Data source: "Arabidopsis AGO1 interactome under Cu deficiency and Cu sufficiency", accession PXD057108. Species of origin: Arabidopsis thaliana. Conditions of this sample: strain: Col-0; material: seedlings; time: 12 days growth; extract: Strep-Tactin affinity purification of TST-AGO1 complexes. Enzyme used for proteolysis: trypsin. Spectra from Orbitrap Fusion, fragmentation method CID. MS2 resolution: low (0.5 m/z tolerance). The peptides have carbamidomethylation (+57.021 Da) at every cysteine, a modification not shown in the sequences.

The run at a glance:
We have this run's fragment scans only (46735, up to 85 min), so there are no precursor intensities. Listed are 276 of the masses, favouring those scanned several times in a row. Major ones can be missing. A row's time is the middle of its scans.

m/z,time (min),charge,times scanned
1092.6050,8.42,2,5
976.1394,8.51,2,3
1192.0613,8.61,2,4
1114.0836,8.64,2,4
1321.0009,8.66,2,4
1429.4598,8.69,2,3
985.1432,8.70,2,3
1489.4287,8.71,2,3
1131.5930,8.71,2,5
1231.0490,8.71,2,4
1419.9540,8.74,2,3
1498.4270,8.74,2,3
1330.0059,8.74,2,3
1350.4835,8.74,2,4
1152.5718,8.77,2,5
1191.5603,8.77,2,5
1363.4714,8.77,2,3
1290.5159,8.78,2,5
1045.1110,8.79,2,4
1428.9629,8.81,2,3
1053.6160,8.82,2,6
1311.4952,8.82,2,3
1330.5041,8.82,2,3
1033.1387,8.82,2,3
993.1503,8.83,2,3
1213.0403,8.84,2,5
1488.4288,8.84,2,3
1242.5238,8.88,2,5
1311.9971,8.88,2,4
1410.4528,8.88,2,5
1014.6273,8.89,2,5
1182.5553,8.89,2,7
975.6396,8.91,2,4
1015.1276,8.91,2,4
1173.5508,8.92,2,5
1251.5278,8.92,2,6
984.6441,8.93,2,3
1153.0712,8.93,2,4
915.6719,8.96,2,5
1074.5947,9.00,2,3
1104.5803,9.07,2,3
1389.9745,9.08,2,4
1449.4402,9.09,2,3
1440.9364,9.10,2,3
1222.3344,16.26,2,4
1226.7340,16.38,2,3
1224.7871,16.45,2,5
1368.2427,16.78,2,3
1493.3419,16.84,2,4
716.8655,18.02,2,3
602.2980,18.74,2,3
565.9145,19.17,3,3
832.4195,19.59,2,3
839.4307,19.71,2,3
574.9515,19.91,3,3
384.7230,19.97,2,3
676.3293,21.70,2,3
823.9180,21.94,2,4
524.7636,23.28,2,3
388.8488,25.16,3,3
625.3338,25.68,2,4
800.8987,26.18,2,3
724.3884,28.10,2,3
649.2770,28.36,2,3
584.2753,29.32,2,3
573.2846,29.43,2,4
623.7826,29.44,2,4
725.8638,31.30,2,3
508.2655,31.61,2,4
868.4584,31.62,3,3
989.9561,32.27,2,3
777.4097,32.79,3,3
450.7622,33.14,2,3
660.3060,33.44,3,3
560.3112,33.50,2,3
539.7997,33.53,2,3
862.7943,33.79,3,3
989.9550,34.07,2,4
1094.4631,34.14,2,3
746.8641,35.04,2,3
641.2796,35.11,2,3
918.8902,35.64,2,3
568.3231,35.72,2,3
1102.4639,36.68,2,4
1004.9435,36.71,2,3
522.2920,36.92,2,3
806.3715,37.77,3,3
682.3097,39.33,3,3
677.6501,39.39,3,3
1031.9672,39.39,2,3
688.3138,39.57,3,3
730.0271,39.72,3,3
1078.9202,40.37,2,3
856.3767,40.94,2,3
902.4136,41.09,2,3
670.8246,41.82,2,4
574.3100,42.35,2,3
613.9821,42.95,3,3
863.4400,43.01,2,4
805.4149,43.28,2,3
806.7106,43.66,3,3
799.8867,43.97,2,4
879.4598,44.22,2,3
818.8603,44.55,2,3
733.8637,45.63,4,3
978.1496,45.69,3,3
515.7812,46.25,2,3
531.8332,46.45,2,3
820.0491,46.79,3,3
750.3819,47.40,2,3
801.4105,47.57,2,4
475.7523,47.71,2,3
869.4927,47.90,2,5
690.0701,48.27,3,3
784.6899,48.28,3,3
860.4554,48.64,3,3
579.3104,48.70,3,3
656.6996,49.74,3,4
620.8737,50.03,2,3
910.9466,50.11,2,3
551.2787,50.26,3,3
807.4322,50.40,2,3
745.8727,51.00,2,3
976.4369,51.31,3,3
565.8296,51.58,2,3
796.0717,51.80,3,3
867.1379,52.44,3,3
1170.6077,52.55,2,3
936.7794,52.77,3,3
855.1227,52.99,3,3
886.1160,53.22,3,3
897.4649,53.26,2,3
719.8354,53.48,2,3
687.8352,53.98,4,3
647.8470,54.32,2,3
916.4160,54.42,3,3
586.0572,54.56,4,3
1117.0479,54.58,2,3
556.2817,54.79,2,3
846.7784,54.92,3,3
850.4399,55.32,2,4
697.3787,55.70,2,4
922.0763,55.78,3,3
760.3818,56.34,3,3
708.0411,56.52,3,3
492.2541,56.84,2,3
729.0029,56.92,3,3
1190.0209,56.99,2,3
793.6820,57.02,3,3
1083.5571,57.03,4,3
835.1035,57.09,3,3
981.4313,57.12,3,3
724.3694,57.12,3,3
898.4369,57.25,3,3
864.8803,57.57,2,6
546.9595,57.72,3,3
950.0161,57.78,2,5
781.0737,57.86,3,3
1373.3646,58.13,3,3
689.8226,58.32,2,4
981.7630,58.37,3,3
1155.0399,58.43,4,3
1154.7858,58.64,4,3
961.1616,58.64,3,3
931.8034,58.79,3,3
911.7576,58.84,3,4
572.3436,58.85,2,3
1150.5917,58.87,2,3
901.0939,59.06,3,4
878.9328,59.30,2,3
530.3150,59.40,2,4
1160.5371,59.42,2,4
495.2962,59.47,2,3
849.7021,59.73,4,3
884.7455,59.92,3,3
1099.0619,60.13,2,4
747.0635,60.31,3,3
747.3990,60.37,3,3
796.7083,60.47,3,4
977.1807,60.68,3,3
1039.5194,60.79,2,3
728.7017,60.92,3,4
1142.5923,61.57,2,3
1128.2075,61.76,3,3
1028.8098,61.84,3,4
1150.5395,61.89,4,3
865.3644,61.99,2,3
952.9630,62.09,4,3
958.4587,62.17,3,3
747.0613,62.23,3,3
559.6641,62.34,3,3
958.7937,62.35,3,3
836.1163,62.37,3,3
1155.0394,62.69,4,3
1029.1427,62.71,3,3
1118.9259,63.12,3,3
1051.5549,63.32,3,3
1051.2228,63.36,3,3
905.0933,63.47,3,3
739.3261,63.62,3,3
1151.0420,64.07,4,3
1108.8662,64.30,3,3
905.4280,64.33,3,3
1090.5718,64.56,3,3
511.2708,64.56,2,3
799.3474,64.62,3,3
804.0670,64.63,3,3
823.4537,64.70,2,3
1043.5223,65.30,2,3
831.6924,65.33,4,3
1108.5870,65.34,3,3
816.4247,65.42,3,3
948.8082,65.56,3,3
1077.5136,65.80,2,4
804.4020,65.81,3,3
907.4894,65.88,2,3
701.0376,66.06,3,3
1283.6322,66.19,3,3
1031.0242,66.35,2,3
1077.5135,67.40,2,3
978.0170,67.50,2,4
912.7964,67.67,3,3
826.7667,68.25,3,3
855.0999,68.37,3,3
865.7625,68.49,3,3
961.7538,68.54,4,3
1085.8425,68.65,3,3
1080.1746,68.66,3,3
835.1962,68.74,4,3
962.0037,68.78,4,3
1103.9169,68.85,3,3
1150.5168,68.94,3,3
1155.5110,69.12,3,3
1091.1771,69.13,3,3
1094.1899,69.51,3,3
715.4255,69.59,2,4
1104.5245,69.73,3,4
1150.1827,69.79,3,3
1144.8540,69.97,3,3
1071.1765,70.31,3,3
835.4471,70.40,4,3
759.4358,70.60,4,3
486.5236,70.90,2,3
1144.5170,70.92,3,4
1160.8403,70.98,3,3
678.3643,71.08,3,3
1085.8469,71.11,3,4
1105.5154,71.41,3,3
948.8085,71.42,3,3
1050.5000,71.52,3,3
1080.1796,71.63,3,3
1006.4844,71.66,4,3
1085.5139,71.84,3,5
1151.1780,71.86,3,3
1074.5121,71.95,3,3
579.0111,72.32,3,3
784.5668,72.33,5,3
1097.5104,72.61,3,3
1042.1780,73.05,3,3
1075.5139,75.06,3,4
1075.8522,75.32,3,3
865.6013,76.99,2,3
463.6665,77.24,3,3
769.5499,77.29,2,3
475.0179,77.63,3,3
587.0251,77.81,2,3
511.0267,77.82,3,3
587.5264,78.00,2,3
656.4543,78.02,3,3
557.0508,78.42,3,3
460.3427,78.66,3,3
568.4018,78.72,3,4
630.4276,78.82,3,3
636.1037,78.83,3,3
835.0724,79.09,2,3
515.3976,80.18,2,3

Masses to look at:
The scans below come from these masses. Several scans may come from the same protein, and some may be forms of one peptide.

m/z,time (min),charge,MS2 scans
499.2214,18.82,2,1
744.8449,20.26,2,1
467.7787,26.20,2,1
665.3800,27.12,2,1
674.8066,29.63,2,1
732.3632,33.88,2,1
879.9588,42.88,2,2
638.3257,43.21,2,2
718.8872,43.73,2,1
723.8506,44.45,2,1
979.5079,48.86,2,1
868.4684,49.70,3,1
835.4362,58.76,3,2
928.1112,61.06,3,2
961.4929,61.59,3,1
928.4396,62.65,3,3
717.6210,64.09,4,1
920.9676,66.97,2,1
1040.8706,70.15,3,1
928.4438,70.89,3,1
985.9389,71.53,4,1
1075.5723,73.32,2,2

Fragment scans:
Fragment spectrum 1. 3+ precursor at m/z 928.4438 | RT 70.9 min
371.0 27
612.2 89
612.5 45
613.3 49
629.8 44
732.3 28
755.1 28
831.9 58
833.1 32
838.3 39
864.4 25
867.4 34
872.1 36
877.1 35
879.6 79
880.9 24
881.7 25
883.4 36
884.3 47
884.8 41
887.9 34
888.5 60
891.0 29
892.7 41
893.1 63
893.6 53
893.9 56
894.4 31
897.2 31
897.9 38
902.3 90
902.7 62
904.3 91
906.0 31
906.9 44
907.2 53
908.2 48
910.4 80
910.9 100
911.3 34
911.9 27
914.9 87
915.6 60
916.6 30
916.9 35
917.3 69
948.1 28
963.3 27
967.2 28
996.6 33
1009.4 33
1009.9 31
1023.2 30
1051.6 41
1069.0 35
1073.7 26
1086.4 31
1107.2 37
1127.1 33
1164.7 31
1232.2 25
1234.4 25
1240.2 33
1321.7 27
Hits:
- LFDLSSDTELPEQEYYLQPGEPGR (60%)
From: Nuclear pore complex protein NUP88 (NUP88, Q9FFK6), if the peptide is right
Interpreted peaks: y7^2+ (371.0); y6 (612.5); y14^2+ (831.9); b8 (879.6); b15^2+ (884.8); y15^2+ (888.5)

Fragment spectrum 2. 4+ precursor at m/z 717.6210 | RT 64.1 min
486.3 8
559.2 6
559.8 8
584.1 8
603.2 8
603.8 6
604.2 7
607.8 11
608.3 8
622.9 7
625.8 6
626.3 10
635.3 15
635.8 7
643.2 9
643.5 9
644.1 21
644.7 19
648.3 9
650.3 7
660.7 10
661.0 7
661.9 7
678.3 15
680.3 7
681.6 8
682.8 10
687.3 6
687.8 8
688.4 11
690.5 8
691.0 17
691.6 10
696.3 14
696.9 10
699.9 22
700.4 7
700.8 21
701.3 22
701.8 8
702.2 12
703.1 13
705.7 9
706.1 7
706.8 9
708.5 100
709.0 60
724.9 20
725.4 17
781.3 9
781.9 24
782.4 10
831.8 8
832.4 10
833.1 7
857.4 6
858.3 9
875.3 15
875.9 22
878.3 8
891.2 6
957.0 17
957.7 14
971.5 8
Hits:
- VPIICTGN[Deamidated]DFSTLYAPLIRDGRMEK (30%)
- VPIICTGNDFSTLYAPLIRDGRMEK with an M+1 precursor (25%)
- VPIICTGNDFSTLYAPLIRDGR[Deamidated]MEK (15%)
From: Ribulose bisphosphate carboxylase/oxygenase activase, chloroplastic (RCA, P10896), if the peptide is right
Interpreted peaks for the leading candidate: y12^2+ (724.9); b16^2+ or y15^2+ (875.9); b9 (971.5)

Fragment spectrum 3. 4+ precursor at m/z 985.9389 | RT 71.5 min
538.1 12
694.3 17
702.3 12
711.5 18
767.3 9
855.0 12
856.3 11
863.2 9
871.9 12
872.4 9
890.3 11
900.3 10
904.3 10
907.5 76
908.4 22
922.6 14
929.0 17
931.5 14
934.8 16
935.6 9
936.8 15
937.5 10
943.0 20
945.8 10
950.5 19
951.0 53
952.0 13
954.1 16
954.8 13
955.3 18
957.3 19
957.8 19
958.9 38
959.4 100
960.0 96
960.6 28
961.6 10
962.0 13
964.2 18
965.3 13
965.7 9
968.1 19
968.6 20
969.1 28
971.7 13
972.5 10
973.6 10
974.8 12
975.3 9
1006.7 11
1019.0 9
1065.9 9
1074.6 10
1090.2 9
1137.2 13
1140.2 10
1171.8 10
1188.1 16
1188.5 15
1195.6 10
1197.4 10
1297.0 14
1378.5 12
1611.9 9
Hits:
- GAQQVNLPVPEGCTDPVAENFDPTARSDDGTCVYNF (60%)
From: Ribulose bisphosphate carboxylase/oxygenase activase, chloroplastic (RCA, P10896), if the peptide is right
Interpreted peaks: y5 (702.3); b7 (711.5); b9 (907.5); b9 M+1 (908.4); y8-H2O (957.3); y8 (975.3); y19^2+ or y9 (1090.2); y21^2+ (1188.1)

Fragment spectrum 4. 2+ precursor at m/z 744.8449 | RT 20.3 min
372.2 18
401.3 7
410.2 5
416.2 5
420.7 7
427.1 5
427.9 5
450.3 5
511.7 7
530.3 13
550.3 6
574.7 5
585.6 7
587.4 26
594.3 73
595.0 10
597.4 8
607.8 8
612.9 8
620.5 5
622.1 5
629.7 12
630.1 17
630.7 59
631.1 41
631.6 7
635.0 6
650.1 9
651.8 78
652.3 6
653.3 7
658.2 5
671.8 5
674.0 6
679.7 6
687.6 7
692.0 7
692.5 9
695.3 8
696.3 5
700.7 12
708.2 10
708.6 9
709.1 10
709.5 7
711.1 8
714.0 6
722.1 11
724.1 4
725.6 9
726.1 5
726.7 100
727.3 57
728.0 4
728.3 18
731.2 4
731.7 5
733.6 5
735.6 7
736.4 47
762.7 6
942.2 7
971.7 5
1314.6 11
Hits:
- ADDNSQDGRGGLQR (99%)
From: Clathrin interactor EPSIN 2 (EPSIN2, Q67YI9)
Interpreted peaks: y7^2+ (372.2); y5 (530.3); y11^2+ (594.3); b6 (631.1); y12^2+ (651.8); b9-NH3 (942.2); b13 (1314.6)

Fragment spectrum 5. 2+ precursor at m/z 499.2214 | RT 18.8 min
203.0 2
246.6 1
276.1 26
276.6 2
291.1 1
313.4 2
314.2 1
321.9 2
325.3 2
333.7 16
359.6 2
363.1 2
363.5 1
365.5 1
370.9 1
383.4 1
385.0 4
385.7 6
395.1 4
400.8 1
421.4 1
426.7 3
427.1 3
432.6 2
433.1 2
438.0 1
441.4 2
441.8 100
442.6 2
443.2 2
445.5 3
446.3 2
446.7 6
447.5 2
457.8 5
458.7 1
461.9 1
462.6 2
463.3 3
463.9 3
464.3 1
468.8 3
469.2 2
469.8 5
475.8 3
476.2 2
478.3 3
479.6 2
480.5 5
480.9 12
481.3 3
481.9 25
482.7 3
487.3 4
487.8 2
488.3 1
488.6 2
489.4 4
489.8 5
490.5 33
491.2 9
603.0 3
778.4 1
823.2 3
Hits:
- DSEDRYGR (99%)
From: Clathrin interactor EPSIN 2 (EPSIN2, Q67YI9) (or a close relative)
Interpreted peaks: y4^2+ (276.1); y5^2+ (333.7); y3 (395.1); y7^2+ (441.8); prec-H2O^2+ (490.5); prec-NH3^2+ (491.2); b7 (823.2)

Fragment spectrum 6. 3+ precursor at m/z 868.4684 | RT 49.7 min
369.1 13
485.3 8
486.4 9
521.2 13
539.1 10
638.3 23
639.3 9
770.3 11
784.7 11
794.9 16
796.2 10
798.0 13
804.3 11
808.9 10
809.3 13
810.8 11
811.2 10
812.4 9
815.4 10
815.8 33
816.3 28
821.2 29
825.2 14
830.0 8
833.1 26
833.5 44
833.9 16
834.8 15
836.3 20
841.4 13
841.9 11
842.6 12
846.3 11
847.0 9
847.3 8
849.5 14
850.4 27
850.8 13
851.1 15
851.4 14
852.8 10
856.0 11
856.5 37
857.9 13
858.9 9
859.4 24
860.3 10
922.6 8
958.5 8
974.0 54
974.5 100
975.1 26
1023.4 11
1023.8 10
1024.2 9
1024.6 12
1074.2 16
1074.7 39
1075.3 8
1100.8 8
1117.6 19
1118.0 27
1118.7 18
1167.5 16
Hits: unassigned

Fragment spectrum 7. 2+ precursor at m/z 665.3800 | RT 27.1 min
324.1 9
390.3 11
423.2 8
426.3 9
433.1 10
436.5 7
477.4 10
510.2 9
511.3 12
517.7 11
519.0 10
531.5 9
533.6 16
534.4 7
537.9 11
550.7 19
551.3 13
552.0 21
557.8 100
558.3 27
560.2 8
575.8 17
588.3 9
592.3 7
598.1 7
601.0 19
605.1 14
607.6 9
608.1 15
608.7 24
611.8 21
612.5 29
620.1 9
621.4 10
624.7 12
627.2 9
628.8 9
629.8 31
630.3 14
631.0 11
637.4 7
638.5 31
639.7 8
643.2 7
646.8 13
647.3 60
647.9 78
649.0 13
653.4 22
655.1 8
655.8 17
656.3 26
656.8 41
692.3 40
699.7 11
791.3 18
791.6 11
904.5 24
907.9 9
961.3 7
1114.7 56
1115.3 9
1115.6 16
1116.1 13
Hits:
- SKPLLVSQSSQR (99%)
From: Chaperone DnaJ-domain superfamily protein (SDJ3, Q0WQM3)
Interpreted peaks: y3 (390.3); b4 (426.3); a5 (511.3); y10^2+ (557.8); y5-NH3 (588.3); y5 (605.1); b6-NH3 (621.4); b6 (638.5); prec-H2O^2+ (656.8); y6 (692.3); y7 (791.3); y8 (904.5); y10 (1114.7)

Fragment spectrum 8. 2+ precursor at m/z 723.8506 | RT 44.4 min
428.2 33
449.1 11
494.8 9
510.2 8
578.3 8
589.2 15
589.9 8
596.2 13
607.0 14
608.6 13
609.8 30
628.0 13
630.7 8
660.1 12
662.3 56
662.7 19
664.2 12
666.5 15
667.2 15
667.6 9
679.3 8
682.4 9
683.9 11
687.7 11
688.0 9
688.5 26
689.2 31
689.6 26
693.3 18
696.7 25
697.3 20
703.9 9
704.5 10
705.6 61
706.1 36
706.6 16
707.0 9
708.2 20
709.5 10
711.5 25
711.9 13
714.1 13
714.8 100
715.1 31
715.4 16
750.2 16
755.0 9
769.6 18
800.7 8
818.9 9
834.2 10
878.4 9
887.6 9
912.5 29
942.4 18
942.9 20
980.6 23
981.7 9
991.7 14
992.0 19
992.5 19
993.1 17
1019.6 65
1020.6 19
Hits:
- [Gln->pyro-Glu]-QTNTPATSTINMGK (90%)
From: Clathrin interactor EPSIN 2 (EPSIN2, Q67YI9)
Interpreted peaks: b4 (428.2); y4 (449.1); b6-H2O (578.3); b6 (596.2); b7-H2O (679.3); b7 (697.3); prec-H2O^2+ (714.8); y7 (750.2); y10 (1019.6); y10 M+1 (1020.6)

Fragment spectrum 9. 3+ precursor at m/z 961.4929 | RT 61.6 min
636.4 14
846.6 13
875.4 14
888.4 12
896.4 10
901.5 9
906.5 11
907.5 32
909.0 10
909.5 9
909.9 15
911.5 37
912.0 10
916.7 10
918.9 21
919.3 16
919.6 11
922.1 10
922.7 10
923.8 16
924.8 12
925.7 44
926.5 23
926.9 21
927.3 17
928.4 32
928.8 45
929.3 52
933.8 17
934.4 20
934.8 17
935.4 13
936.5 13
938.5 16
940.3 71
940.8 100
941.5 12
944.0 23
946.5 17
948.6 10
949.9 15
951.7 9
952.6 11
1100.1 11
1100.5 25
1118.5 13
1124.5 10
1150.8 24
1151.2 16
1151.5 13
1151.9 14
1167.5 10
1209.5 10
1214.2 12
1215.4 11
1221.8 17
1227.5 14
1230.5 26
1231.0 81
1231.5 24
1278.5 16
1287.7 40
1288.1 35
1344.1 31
Hits:
- VPIICTGNDFSTLYAPLIRDGRM[Oxidation]EK (90%)
From: Ribulose bisphosphate carboxylase/oxygenase activase, chloroplastic (RCA, P10896)
Interpreted peaks: y5 (636.4); b16^2+ (875.4); y7 (907.5); y24^3+ (928.8); y19^2+ (1100.1); y20^2+ (1150.8); b22^2+ or y21^2+ (1231.0); y23^2+ (1344.1)

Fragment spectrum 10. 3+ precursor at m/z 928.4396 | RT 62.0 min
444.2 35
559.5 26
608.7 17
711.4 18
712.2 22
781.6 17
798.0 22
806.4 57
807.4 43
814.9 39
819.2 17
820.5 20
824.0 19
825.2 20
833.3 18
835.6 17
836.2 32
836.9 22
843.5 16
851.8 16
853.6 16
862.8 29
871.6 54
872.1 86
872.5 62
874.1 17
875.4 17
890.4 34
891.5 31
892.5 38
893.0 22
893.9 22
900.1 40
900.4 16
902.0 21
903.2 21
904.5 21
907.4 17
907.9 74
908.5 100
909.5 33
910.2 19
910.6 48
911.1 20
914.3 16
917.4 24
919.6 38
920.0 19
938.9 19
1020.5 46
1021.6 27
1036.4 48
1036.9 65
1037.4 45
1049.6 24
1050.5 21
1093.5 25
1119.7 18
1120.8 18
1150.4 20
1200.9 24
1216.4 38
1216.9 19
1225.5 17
Hits:
- GAQQVN[Deamidated]LPVPEGCTDPVAENFDPTAR (30%)
- GAQQ[Deamidated]VNLPVPEGCTDPVAENFDPTAR (20%)
- GAQ[Deamidated]QVNLPVPEGCTDPVAENFDPTAR (15%)
- GAQQVNLPVPEGCTDPVAENFDPTAR with an M+1 precursor (10%)
From: Ribulose bisphosphate carboxylase/oxygenase activase, chloroplastic (RCA, P10896), if the peptide is right
Interpreted peaks for the leading candidate: y4 (444.2); y7 (820.5); b16-H2O^2+ (824.0); y15^2+ (825.2); b9 (908.5); b9 M+1 (909.5); y17^2+ (938.9); y9 (1020.5); y9 M+1 (1021.6); y19^2+ (1036.9); y10 (1119.7); y21^2+ (1150.4)

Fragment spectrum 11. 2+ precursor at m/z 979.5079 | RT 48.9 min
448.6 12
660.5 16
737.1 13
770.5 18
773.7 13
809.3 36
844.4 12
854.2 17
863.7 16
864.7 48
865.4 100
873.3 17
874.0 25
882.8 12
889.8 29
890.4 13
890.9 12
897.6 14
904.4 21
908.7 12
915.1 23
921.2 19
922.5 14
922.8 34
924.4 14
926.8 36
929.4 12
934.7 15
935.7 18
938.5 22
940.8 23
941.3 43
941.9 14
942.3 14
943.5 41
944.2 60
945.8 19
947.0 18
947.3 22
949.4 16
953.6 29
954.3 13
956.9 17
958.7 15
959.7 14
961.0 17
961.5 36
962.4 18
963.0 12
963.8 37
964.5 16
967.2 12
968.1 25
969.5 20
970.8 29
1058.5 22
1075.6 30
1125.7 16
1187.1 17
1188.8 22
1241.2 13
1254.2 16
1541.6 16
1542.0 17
Hits:
- VLQAQDDIVNAMKDQAAK (90%)
From: V-type proton ATPase subunit E1 (VHA-E1, Q39258)
Interpreted peaks: y6 (660.5); b7 (770.5); y15^2+ (809.3); y8-H2O (844.4); b8-H2O (865.4); b9-H2O (964.5); prec-H2O^2+ (970.8); y10-NH3 (1058.5); y10 (1075.6); y11 (1188.8); b14 (1541.6)

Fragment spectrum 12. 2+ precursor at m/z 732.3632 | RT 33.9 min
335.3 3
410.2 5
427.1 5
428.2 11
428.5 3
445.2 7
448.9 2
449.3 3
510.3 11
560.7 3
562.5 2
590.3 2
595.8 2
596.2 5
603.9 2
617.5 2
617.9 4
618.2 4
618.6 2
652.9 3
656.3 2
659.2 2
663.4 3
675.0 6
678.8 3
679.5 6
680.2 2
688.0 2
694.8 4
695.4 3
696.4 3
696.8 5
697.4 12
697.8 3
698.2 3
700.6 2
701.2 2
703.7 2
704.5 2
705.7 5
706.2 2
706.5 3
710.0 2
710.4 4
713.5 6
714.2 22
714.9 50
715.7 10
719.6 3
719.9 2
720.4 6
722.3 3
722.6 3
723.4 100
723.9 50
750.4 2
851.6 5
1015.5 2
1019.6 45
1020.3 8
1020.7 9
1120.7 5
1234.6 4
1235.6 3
Against scan 8, this peptide measures about 17.03 Da heavier. Recurring here: scan 8's y4, y7 and y10. Shifted by that mass: that scan's b4 to 445.2, b7 to 714.2.
Hits:
- QTNTPATSTINMGK (99%)
From: Clathrin interactor EPSIN 2 (EPSIN2, Q67YI9)
Interpreted peaks: y3 (335.3); b4-NH3 (428.2); b4 (445.2); y4 (449.3); y10^2+ (510.3); b6-NH3 (596.2); y6 (663.4); b7-H2O (696.4); b7-NH3 (697.4); b7 (714.2); prec-H2O^2+ (723.4); y7 (750.4); y8 (851.6); b10 (1015.5); y10 (1019.6); y11 (1120.7); y12 (1234.6); y12 M+1 (1235.6)

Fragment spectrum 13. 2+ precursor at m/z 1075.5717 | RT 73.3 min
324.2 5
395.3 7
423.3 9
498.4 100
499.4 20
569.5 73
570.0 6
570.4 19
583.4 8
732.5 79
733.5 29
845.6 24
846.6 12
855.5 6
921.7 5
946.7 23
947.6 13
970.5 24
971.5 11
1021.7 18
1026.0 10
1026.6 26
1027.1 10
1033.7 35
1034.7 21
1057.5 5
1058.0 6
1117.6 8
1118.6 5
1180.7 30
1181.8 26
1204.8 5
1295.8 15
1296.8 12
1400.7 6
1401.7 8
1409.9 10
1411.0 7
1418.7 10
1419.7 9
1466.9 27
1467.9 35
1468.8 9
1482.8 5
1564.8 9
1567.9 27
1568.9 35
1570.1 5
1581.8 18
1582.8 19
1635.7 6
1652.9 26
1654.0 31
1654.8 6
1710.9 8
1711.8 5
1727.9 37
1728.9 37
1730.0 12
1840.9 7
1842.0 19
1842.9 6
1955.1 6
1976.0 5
Hits:
- VPIICTGNDFSTLYAPLIR (99%)
From: Ribulose bisphosphate carboxylase/oxygenase activase, chloroplastic (RCA, P10896)
Interpreted peaks: a4 (395.3); b4 (423.3); y4 (498.4); y4 M+1 (499.4); y5 (569.5); b5 (583.4); y6 (732.5); y6 M+1 (733.5); y7 (845.6); y7 M+1 (846.6); b8 (855.5); y8 (946.7); y8 M+1 (947.6); b9 (970.5); b9 M+1 (971.5); y18^2+ (1026.0); y9 (1033.7); y9 M+1 (1034.7); b10 (1117.6); b10 M+1 (1118.6); y10 (1180.7); y10 M+1 (1181.8); b11 (1204.8); y11 (1295.8); y11 M+1 (1296.8); b13-H2O (1400.7); b13-NH3 (1401.7); y12 (1409.9); y12 M+1 (1411.0); b13 (1418.7); b13 M+1 (1419.7); y13 (1466.9); b14-NH3 (1564.8); y14 (1567.9); b14 (1581.8); b14 M+1 (1582.8); b15-NH3 (1635.7); b15 (1652.9); b15 M+1 (1654.0); y15-NH3 (1710.9); y15-NH3 M+1 (1711.8); y15 (1727.9); y15 M+1 (1728.9); y16 (1840.9); b18 (1976.0)

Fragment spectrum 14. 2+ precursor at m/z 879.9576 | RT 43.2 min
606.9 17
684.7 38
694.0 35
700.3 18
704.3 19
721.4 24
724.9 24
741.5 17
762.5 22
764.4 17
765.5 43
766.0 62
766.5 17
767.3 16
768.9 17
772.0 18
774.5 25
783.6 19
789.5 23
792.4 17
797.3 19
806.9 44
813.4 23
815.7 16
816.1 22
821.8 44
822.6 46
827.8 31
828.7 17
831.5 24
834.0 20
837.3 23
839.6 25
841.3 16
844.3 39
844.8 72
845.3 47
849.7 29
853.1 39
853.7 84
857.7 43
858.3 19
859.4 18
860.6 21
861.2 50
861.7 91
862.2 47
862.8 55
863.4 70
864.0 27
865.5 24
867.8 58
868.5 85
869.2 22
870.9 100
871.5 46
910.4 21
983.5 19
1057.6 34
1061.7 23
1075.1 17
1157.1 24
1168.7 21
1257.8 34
Hits:
- SGLDEAEFLKLHSNAK (90%)
From: Lysine--tRNA ligase, cytoplasmic (At3g11710, Q9ZPI1)
Interpreted peaks: y12^2+ (694.0); y7 (797.3); prec-H2O^2+ (870.9); y8 (910.4); y9 (1057.6); y11 (1257.8)

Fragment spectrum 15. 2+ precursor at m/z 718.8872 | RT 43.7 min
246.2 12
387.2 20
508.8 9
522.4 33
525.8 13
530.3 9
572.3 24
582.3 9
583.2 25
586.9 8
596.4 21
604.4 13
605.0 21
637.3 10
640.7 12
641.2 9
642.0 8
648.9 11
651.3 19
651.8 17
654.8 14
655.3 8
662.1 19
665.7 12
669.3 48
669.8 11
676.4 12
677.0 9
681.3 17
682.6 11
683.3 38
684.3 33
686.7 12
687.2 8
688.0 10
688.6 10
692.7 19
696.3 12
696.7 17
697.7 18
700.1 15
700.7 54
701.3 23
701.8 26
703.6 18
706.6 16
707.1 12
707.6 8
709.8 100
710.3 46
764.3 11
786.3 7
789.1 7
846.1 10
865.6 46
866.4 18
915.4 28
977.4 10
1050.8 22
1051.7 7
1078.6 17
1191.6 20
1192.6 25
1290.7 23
Hits:
- VGDDGKTIEYLVK (99%)
From: Signal recognition particle 43 kDa protein, chloroplastic (CAO, O22265)
Interpreted peaks: y2 (246.2); b4 (387.2); y4 (522.4); y9^2+ (525.8); b6 (572.3); y11^2+ (641.2); y5 (651.3); b7-H2O (655.3); y12^2+ (669.3); prec-H2O^2+ (709.8); b8 (786.3); y7 (865.6); y7 M+1 (866.4); b9 (915.4); y9 (1050.8); y9 M+1 (1051.7); b10 (1078.6); b11 (1191.6); b12 (1290.7)

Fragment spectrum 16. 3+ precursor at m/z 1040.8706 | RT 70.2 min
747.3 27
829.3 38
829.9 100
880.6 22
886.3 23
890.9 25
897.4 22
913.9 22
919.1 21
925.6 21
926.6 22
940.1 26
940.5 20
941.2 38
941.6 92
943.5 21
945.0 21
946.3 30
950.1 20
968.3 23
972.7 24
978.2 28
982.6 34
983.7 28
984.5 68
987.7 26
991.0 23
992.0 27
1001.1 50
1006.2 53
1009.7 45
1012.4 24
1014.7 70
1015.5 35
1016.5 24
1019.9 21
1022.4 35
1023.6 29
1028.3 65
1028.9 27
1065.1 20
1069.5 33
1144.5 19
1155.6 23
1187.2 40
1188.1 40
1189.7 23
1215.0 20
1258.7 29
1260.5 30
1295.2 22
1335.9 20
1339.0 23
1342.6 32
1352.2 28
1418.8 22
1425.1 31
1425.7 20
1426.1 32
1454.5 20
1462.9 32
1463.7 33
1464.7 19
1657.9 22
Hits:
- WVPLQSHPVFASLPSSQDEPAVSQLFPR with an M+1 precursor (50%)
From: Nuclear pore complex protein NUP88 (NUP88, Q9FFK6), if the peptide is right
Interpreted peaks: y6 (747.3); y15^2+ (829.9); y16^2+ (886.3); y9 (1014.7); b22^2+ (1187.2); y11 (1258.7); b26^2+ (1425.1); b13 (1462.9); y15 (1657.9)

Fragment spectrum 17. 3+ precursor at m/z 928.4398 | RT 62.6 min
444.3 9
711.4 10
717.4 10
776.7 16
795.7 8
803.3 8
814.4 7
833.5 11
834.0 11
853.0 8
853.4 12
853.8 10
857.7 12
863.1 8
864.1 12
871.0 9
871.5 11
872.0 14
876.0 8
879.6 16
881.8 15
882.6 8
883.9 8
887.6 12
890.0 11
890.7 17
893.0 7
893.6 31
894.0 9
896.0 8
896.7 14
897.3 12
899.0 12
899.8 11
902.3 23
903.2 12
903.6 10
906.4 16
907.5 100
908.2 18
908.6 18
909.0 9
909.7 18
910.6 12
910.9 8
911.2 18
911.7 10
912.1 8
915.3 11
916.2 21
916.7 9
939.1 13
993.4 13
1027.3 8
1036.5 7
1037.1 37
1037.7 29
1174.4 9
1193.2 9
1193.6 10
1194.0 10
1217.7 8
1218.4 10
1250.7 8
Hits:
- GAQQVNLPVPEGCTDPVAEN[Deamidated]FDPTAR (30%)
From: Ribulose bisphosphate carboxylase/oxygenase activase, chloroplastic (RCA, P10896), if the peptide is right
Interpreted peaks: y4 (444.3); b7 (711.4); y13^2+ or b14-H2O^2+ (717.4); y7-H2O (803.3); b9 (907.5); y17^2+ (939.1); y19^2+ (1037.1); y11 (1217.7)

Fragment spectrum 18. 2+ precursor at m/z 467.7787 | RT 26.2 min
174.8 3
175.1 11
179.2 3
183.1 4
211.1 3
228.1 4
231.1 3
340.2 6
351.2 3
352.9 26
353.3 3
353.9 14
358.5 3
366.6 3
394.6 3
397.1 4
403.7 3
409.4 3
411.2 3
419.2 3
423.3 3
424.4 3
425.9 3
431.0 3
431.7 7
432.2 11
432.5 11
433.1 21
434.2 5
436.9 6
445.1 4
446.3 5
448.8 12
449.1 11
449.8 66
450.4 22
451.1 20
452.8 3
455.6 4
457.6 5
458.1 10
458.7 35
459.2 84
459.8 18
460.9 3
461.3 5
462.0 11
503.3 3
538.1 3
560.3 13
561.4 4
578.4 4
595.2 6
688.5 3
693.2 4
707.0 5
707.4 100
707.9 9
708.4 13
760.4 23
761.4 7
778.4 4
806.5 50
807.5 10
Hits:
- KVFGQTVR (90%)
From: Clathrin interactor EPSIN 2 (EPSIN2, Q67YI9)
Interpreted peaks: y1 (175.1); b2-NH3 (211.1); b2 (228.1); b4 (432.5); prec-H2O^2+ (459.2); y4 (503.3); y5 or b5 (560.3); y6 (707.4); b7 (760.4); b7 M+1 (761.4); y7 (806.5); y7 M+1 (807.5)

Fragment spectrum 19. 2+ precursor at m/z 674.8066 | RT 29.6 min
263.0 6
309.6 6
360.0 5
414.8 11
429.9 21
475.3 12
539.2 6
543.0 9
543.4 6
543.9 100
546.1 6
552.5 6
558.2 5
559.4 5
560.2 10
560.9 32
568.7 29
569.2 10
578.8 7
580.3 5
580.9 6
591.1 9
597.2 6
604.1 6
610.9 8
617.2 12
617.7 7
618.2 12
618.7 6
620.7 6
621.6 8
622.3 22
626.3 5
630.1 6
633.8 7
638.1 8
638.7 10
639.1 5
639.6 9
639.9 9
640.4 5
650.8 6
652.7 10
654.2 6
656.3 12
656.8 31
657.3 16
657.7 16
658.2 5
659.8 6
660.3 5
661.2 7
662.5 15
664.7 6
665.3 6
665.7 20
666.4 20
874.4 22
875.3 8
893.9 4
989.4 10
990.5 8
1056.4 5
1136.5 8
Hits:
- LVM[Oxidation]DPGEASEER (90%)
From: Autophagy-related protein 101 (ATG101, F4K265)
Interpreted peaks: b3 (360.0); b4 (475.3); y10^2+ (568.7); y5 (591.1); y11^2+ (618.2); prec-H2O^2+ (665.7); y8 (874.4); y8 M+1 (875.3); y9 (989.4); y9 M+1 (990.5); y10 (1136.5)

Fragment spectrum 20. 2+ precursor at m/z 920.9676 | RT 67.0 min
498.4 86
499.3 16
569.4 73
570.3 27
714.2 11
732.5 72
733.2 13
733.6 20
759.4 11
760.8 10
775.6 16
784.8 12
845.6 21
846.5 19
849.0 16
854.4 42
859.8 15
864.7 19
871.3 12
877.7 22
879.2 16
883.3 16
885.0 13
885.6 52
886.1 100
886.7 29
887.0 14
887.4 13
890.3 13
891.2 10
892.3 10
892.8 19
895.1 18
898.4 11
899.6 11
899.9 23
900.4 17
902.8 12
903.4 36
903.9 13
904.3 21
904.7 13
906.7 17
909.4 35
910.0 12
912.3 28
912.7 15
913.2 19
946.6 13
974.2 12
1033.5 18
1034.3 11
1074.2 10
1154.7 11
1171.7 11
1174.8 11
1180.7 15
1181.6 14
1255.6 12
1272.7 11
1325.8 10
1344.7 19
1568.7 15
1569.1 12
Relative to scan 13, this peptide measures about 309.21 Da lighter. Shared peaks include scan 13's y4, y5, y6, y7, y8, y9 and y10. Moved by the same mass: that scan's b14 to 1272.7 (b11 here).
Hits:
- ICTGNDFSTLYAPLIR (99%)
From: Ribulose bisphosphate carboxylase/oxygenase activase, chloroplastic (RCA, P10896)
Interpreted peaks: y4 (498.4); y4 M+1 (499.3); y5 (569.4); y5 M+1 (570.3); y6 (732.5); y7 (845.6); y15^2+ (864.7); y8 (946.6); y9 (1033.5); y10 (1180.7); y10 M+1 (1181.6); b11-NH3 (1255.6); b11 (1272.7)

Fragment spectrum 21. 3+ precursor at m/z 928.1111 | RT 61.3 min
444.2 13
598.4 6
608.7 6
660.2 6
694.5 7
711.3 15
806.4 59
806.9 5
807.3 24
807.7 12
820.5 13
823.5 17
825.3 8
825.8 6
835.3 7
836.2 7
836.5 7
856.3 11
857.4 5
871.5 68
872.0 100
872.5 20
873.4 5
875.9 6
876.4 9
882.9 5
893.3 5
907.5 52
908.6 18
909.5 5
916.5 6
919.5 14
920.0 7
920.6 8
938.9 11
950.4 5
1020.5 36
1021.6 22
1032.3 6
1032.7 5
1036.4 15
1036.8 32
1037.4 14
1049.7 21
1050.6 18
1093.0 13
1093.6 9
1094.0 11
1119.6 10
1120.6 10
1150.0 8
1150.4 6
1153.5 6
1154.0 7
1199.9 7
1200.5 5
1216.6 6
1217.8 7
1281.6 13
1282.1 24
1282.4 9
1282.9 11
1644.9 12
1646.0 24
Hits:
- GAQQVNLPVPEGCTDPVAENFDPTAR (90%)
From: Ribulose bisphosphate carboxylase/oxygenase activase, chloroplastic (RCA, P10896)
Interpreted peaks: y4 (444.2); b6 (598.4); y11^2+ (608.7); b7 (711.3); y7 (820.5); b16-H2O^2+ (823.5); y15^2+ (825.3); b9 (907.5); b9 M+1 (908.6); y17^2+ (938.9); y9 (1020.5); y9 M+1 (1021.6); y19^2+ (1036.8); y20^2+ (1093.0); y10 (1119.6); y21^2+ (1150.0); y22^2+ (1199.9); y11 (1216.6)

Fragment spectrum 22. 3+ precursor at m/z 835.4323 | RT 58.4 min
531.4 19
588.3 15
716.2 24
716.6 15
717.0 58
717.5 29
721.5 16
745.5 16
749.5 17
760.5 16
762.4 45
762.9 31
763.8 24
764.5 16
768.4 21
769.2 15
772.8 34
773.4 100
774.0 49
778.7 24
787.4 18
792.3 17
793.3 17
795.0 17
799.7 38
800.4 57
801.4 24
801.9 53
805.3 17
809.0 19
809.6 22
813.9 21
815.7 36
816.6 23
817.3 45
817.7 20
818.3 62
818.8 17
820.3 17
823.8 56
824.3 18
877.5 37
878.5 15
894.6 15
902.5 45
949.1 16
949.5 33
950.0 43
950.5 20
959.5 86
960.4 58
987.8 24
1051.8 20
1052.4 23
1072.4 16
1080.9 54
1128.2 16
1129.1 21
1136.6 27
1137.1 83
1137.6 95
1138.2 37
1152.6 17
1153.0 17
Hits:
- RVQ[Deamidated]LAETYLSQAALGDANADAIGR (45%)
- RVQLAETYLSQ[Deamidated]AALGDANADAIGR (30%)
The doubt is over which residue is modified.
From: Ribulose bisphosphate carboxylase/oxygenase activase, chloroplastic (RCA, P10896), if the peptide is right
Interpreted peaks for the leading candidate: y5 (531.4); y7 (716.2); b13^2+ (717.0); b14^2+ (773.4); y8 (787.4); b15^2+ (801.9); y9 (902.5); y10 (959.5); y10 M+1 (960.4); b19^2+ (987.8); b21^2+ (1080.9); b22^2+ (1137.1)

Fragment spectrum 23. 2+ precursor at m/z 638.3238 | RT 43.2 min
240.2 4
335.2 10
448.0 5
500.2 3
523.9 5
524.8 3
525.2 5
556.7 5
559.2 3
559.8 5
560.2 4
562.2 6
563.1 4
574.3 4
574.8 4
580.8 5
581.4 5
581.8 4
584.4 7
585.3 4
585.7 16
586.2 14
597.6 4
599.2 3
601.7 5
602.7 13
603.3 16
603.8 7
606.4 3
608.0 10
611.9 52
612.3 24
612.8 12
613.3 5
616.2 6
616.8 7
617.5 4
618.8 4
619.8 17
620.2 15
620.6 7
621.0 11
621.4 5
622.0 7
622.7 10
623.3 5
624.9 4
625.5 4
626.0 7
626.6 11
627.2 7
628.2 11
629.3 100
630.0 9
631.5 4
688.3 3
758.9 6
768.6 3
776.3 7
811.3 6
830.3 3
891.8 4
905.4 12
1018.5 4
Hits:
- ASVIEDNVICR (99%)
From: Nuclear pore complex protein NUP88 (NUP88, Q9FFK6)
Interpreted peaks: b3-H2O (240.2); y2 (335.2); b5 (500.2); y10^2+ (602.7); prec-H2O^2+ (629.3); y6 (776.3); b8-NH3 (811.3); y7 (905.4); y8 (1018.5)

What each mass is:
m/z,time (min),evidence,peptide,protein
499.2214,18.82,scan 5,DSEDRYGR,EPSIN2 (or a close relative)
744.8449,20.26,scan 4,ADDNSQDGRGGLQR,EPSIN2
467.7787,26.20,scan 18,KVFGQTVR,EPSIN2
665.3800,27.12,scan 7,SKPLLVSQSSQR,SDJ3
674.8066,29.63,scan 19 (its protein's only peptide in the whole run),LVM[Oxidation]DPGEASEER,ATG101 (rests on one peptide)
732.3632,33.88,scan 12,QTNTPATSTINMGK,EPSIN2
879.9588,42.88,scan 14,SGLDEAEFLKLHSNAK,At3g11710
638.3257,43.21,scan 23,ASVIEDNVICR,NUP88
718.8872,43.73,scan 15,VGDDGKTIEYLVK,CAO
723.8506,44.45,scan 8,[Gln->pyro-Glu]-QTNTPATSTINMGK,EPSIN2
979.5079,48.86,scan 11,VLQAQDDIVNAMKDQAAK,VHA-E1
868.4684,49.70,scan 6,unlabelled,-
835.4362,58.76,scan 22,RVQ[Deamidated]LAETYLSQAALGDANADAIGR (only a guess),"RCA, if the peptide is right"
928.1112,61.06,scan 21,GAQQVNLPVPEGCTDPVAENFDPTAR,RCA
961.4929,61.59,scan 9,VPIICTGNDFSTLYAPLIRDGRM[Oxidation]EK,RCA
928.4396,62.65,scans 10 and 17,GAQQVN[Deamidated]LPVPEGCTDPVAENFDPTAR (only a guess),"RCA, if the peptide is right"
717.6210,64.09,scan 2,VPIICTGN[Deamidated]DFSTLYAPLIRDGRMEK (only a guess),"RCA, if the peptide is right"
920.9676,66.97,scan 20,ICTGNDFSTLYAPLIR,RCA
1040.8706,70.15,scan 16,WVPLQSHPVFASLPSSQDEPAVSQLFPR with an M+1 precursor (uncertain),"NUP88, if the peptide is right"
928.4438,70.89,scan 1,LFDLSSDTELPEQEYYLQPGEPGR (uncertain),"NUP88, if the peptide is right"
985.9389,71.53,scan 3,GAQQVNLPVPEGCTDPVAENFDPTARSDDGTCVYNF (uncertain),"RCA, if the peptide is right"
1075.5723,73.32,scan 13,VPIICTGNDFSTLYAPLIR,RCA

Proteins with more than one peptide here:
- Scans 4, 5, 8, 12 and 18: 4 peptides of Clathrin interactor EPSIN 2 (EPSIN2, Q67YI9). These scans cover residues 3-10, 215-222, 266-279 and 759-772 of its 895 residues. 1 of the peptides could also come from a close relative.
- Scans 9, 13, 20 and 21: 4 peptides of Ribulose bisphosphate carboxylase/oxygenase activase, chloroplastic (RCA, P10896). These scans cover residues 278-302 and 439-464 of its 474 residues. Scans 2, 3, 10, 17 and 22 may belong here too.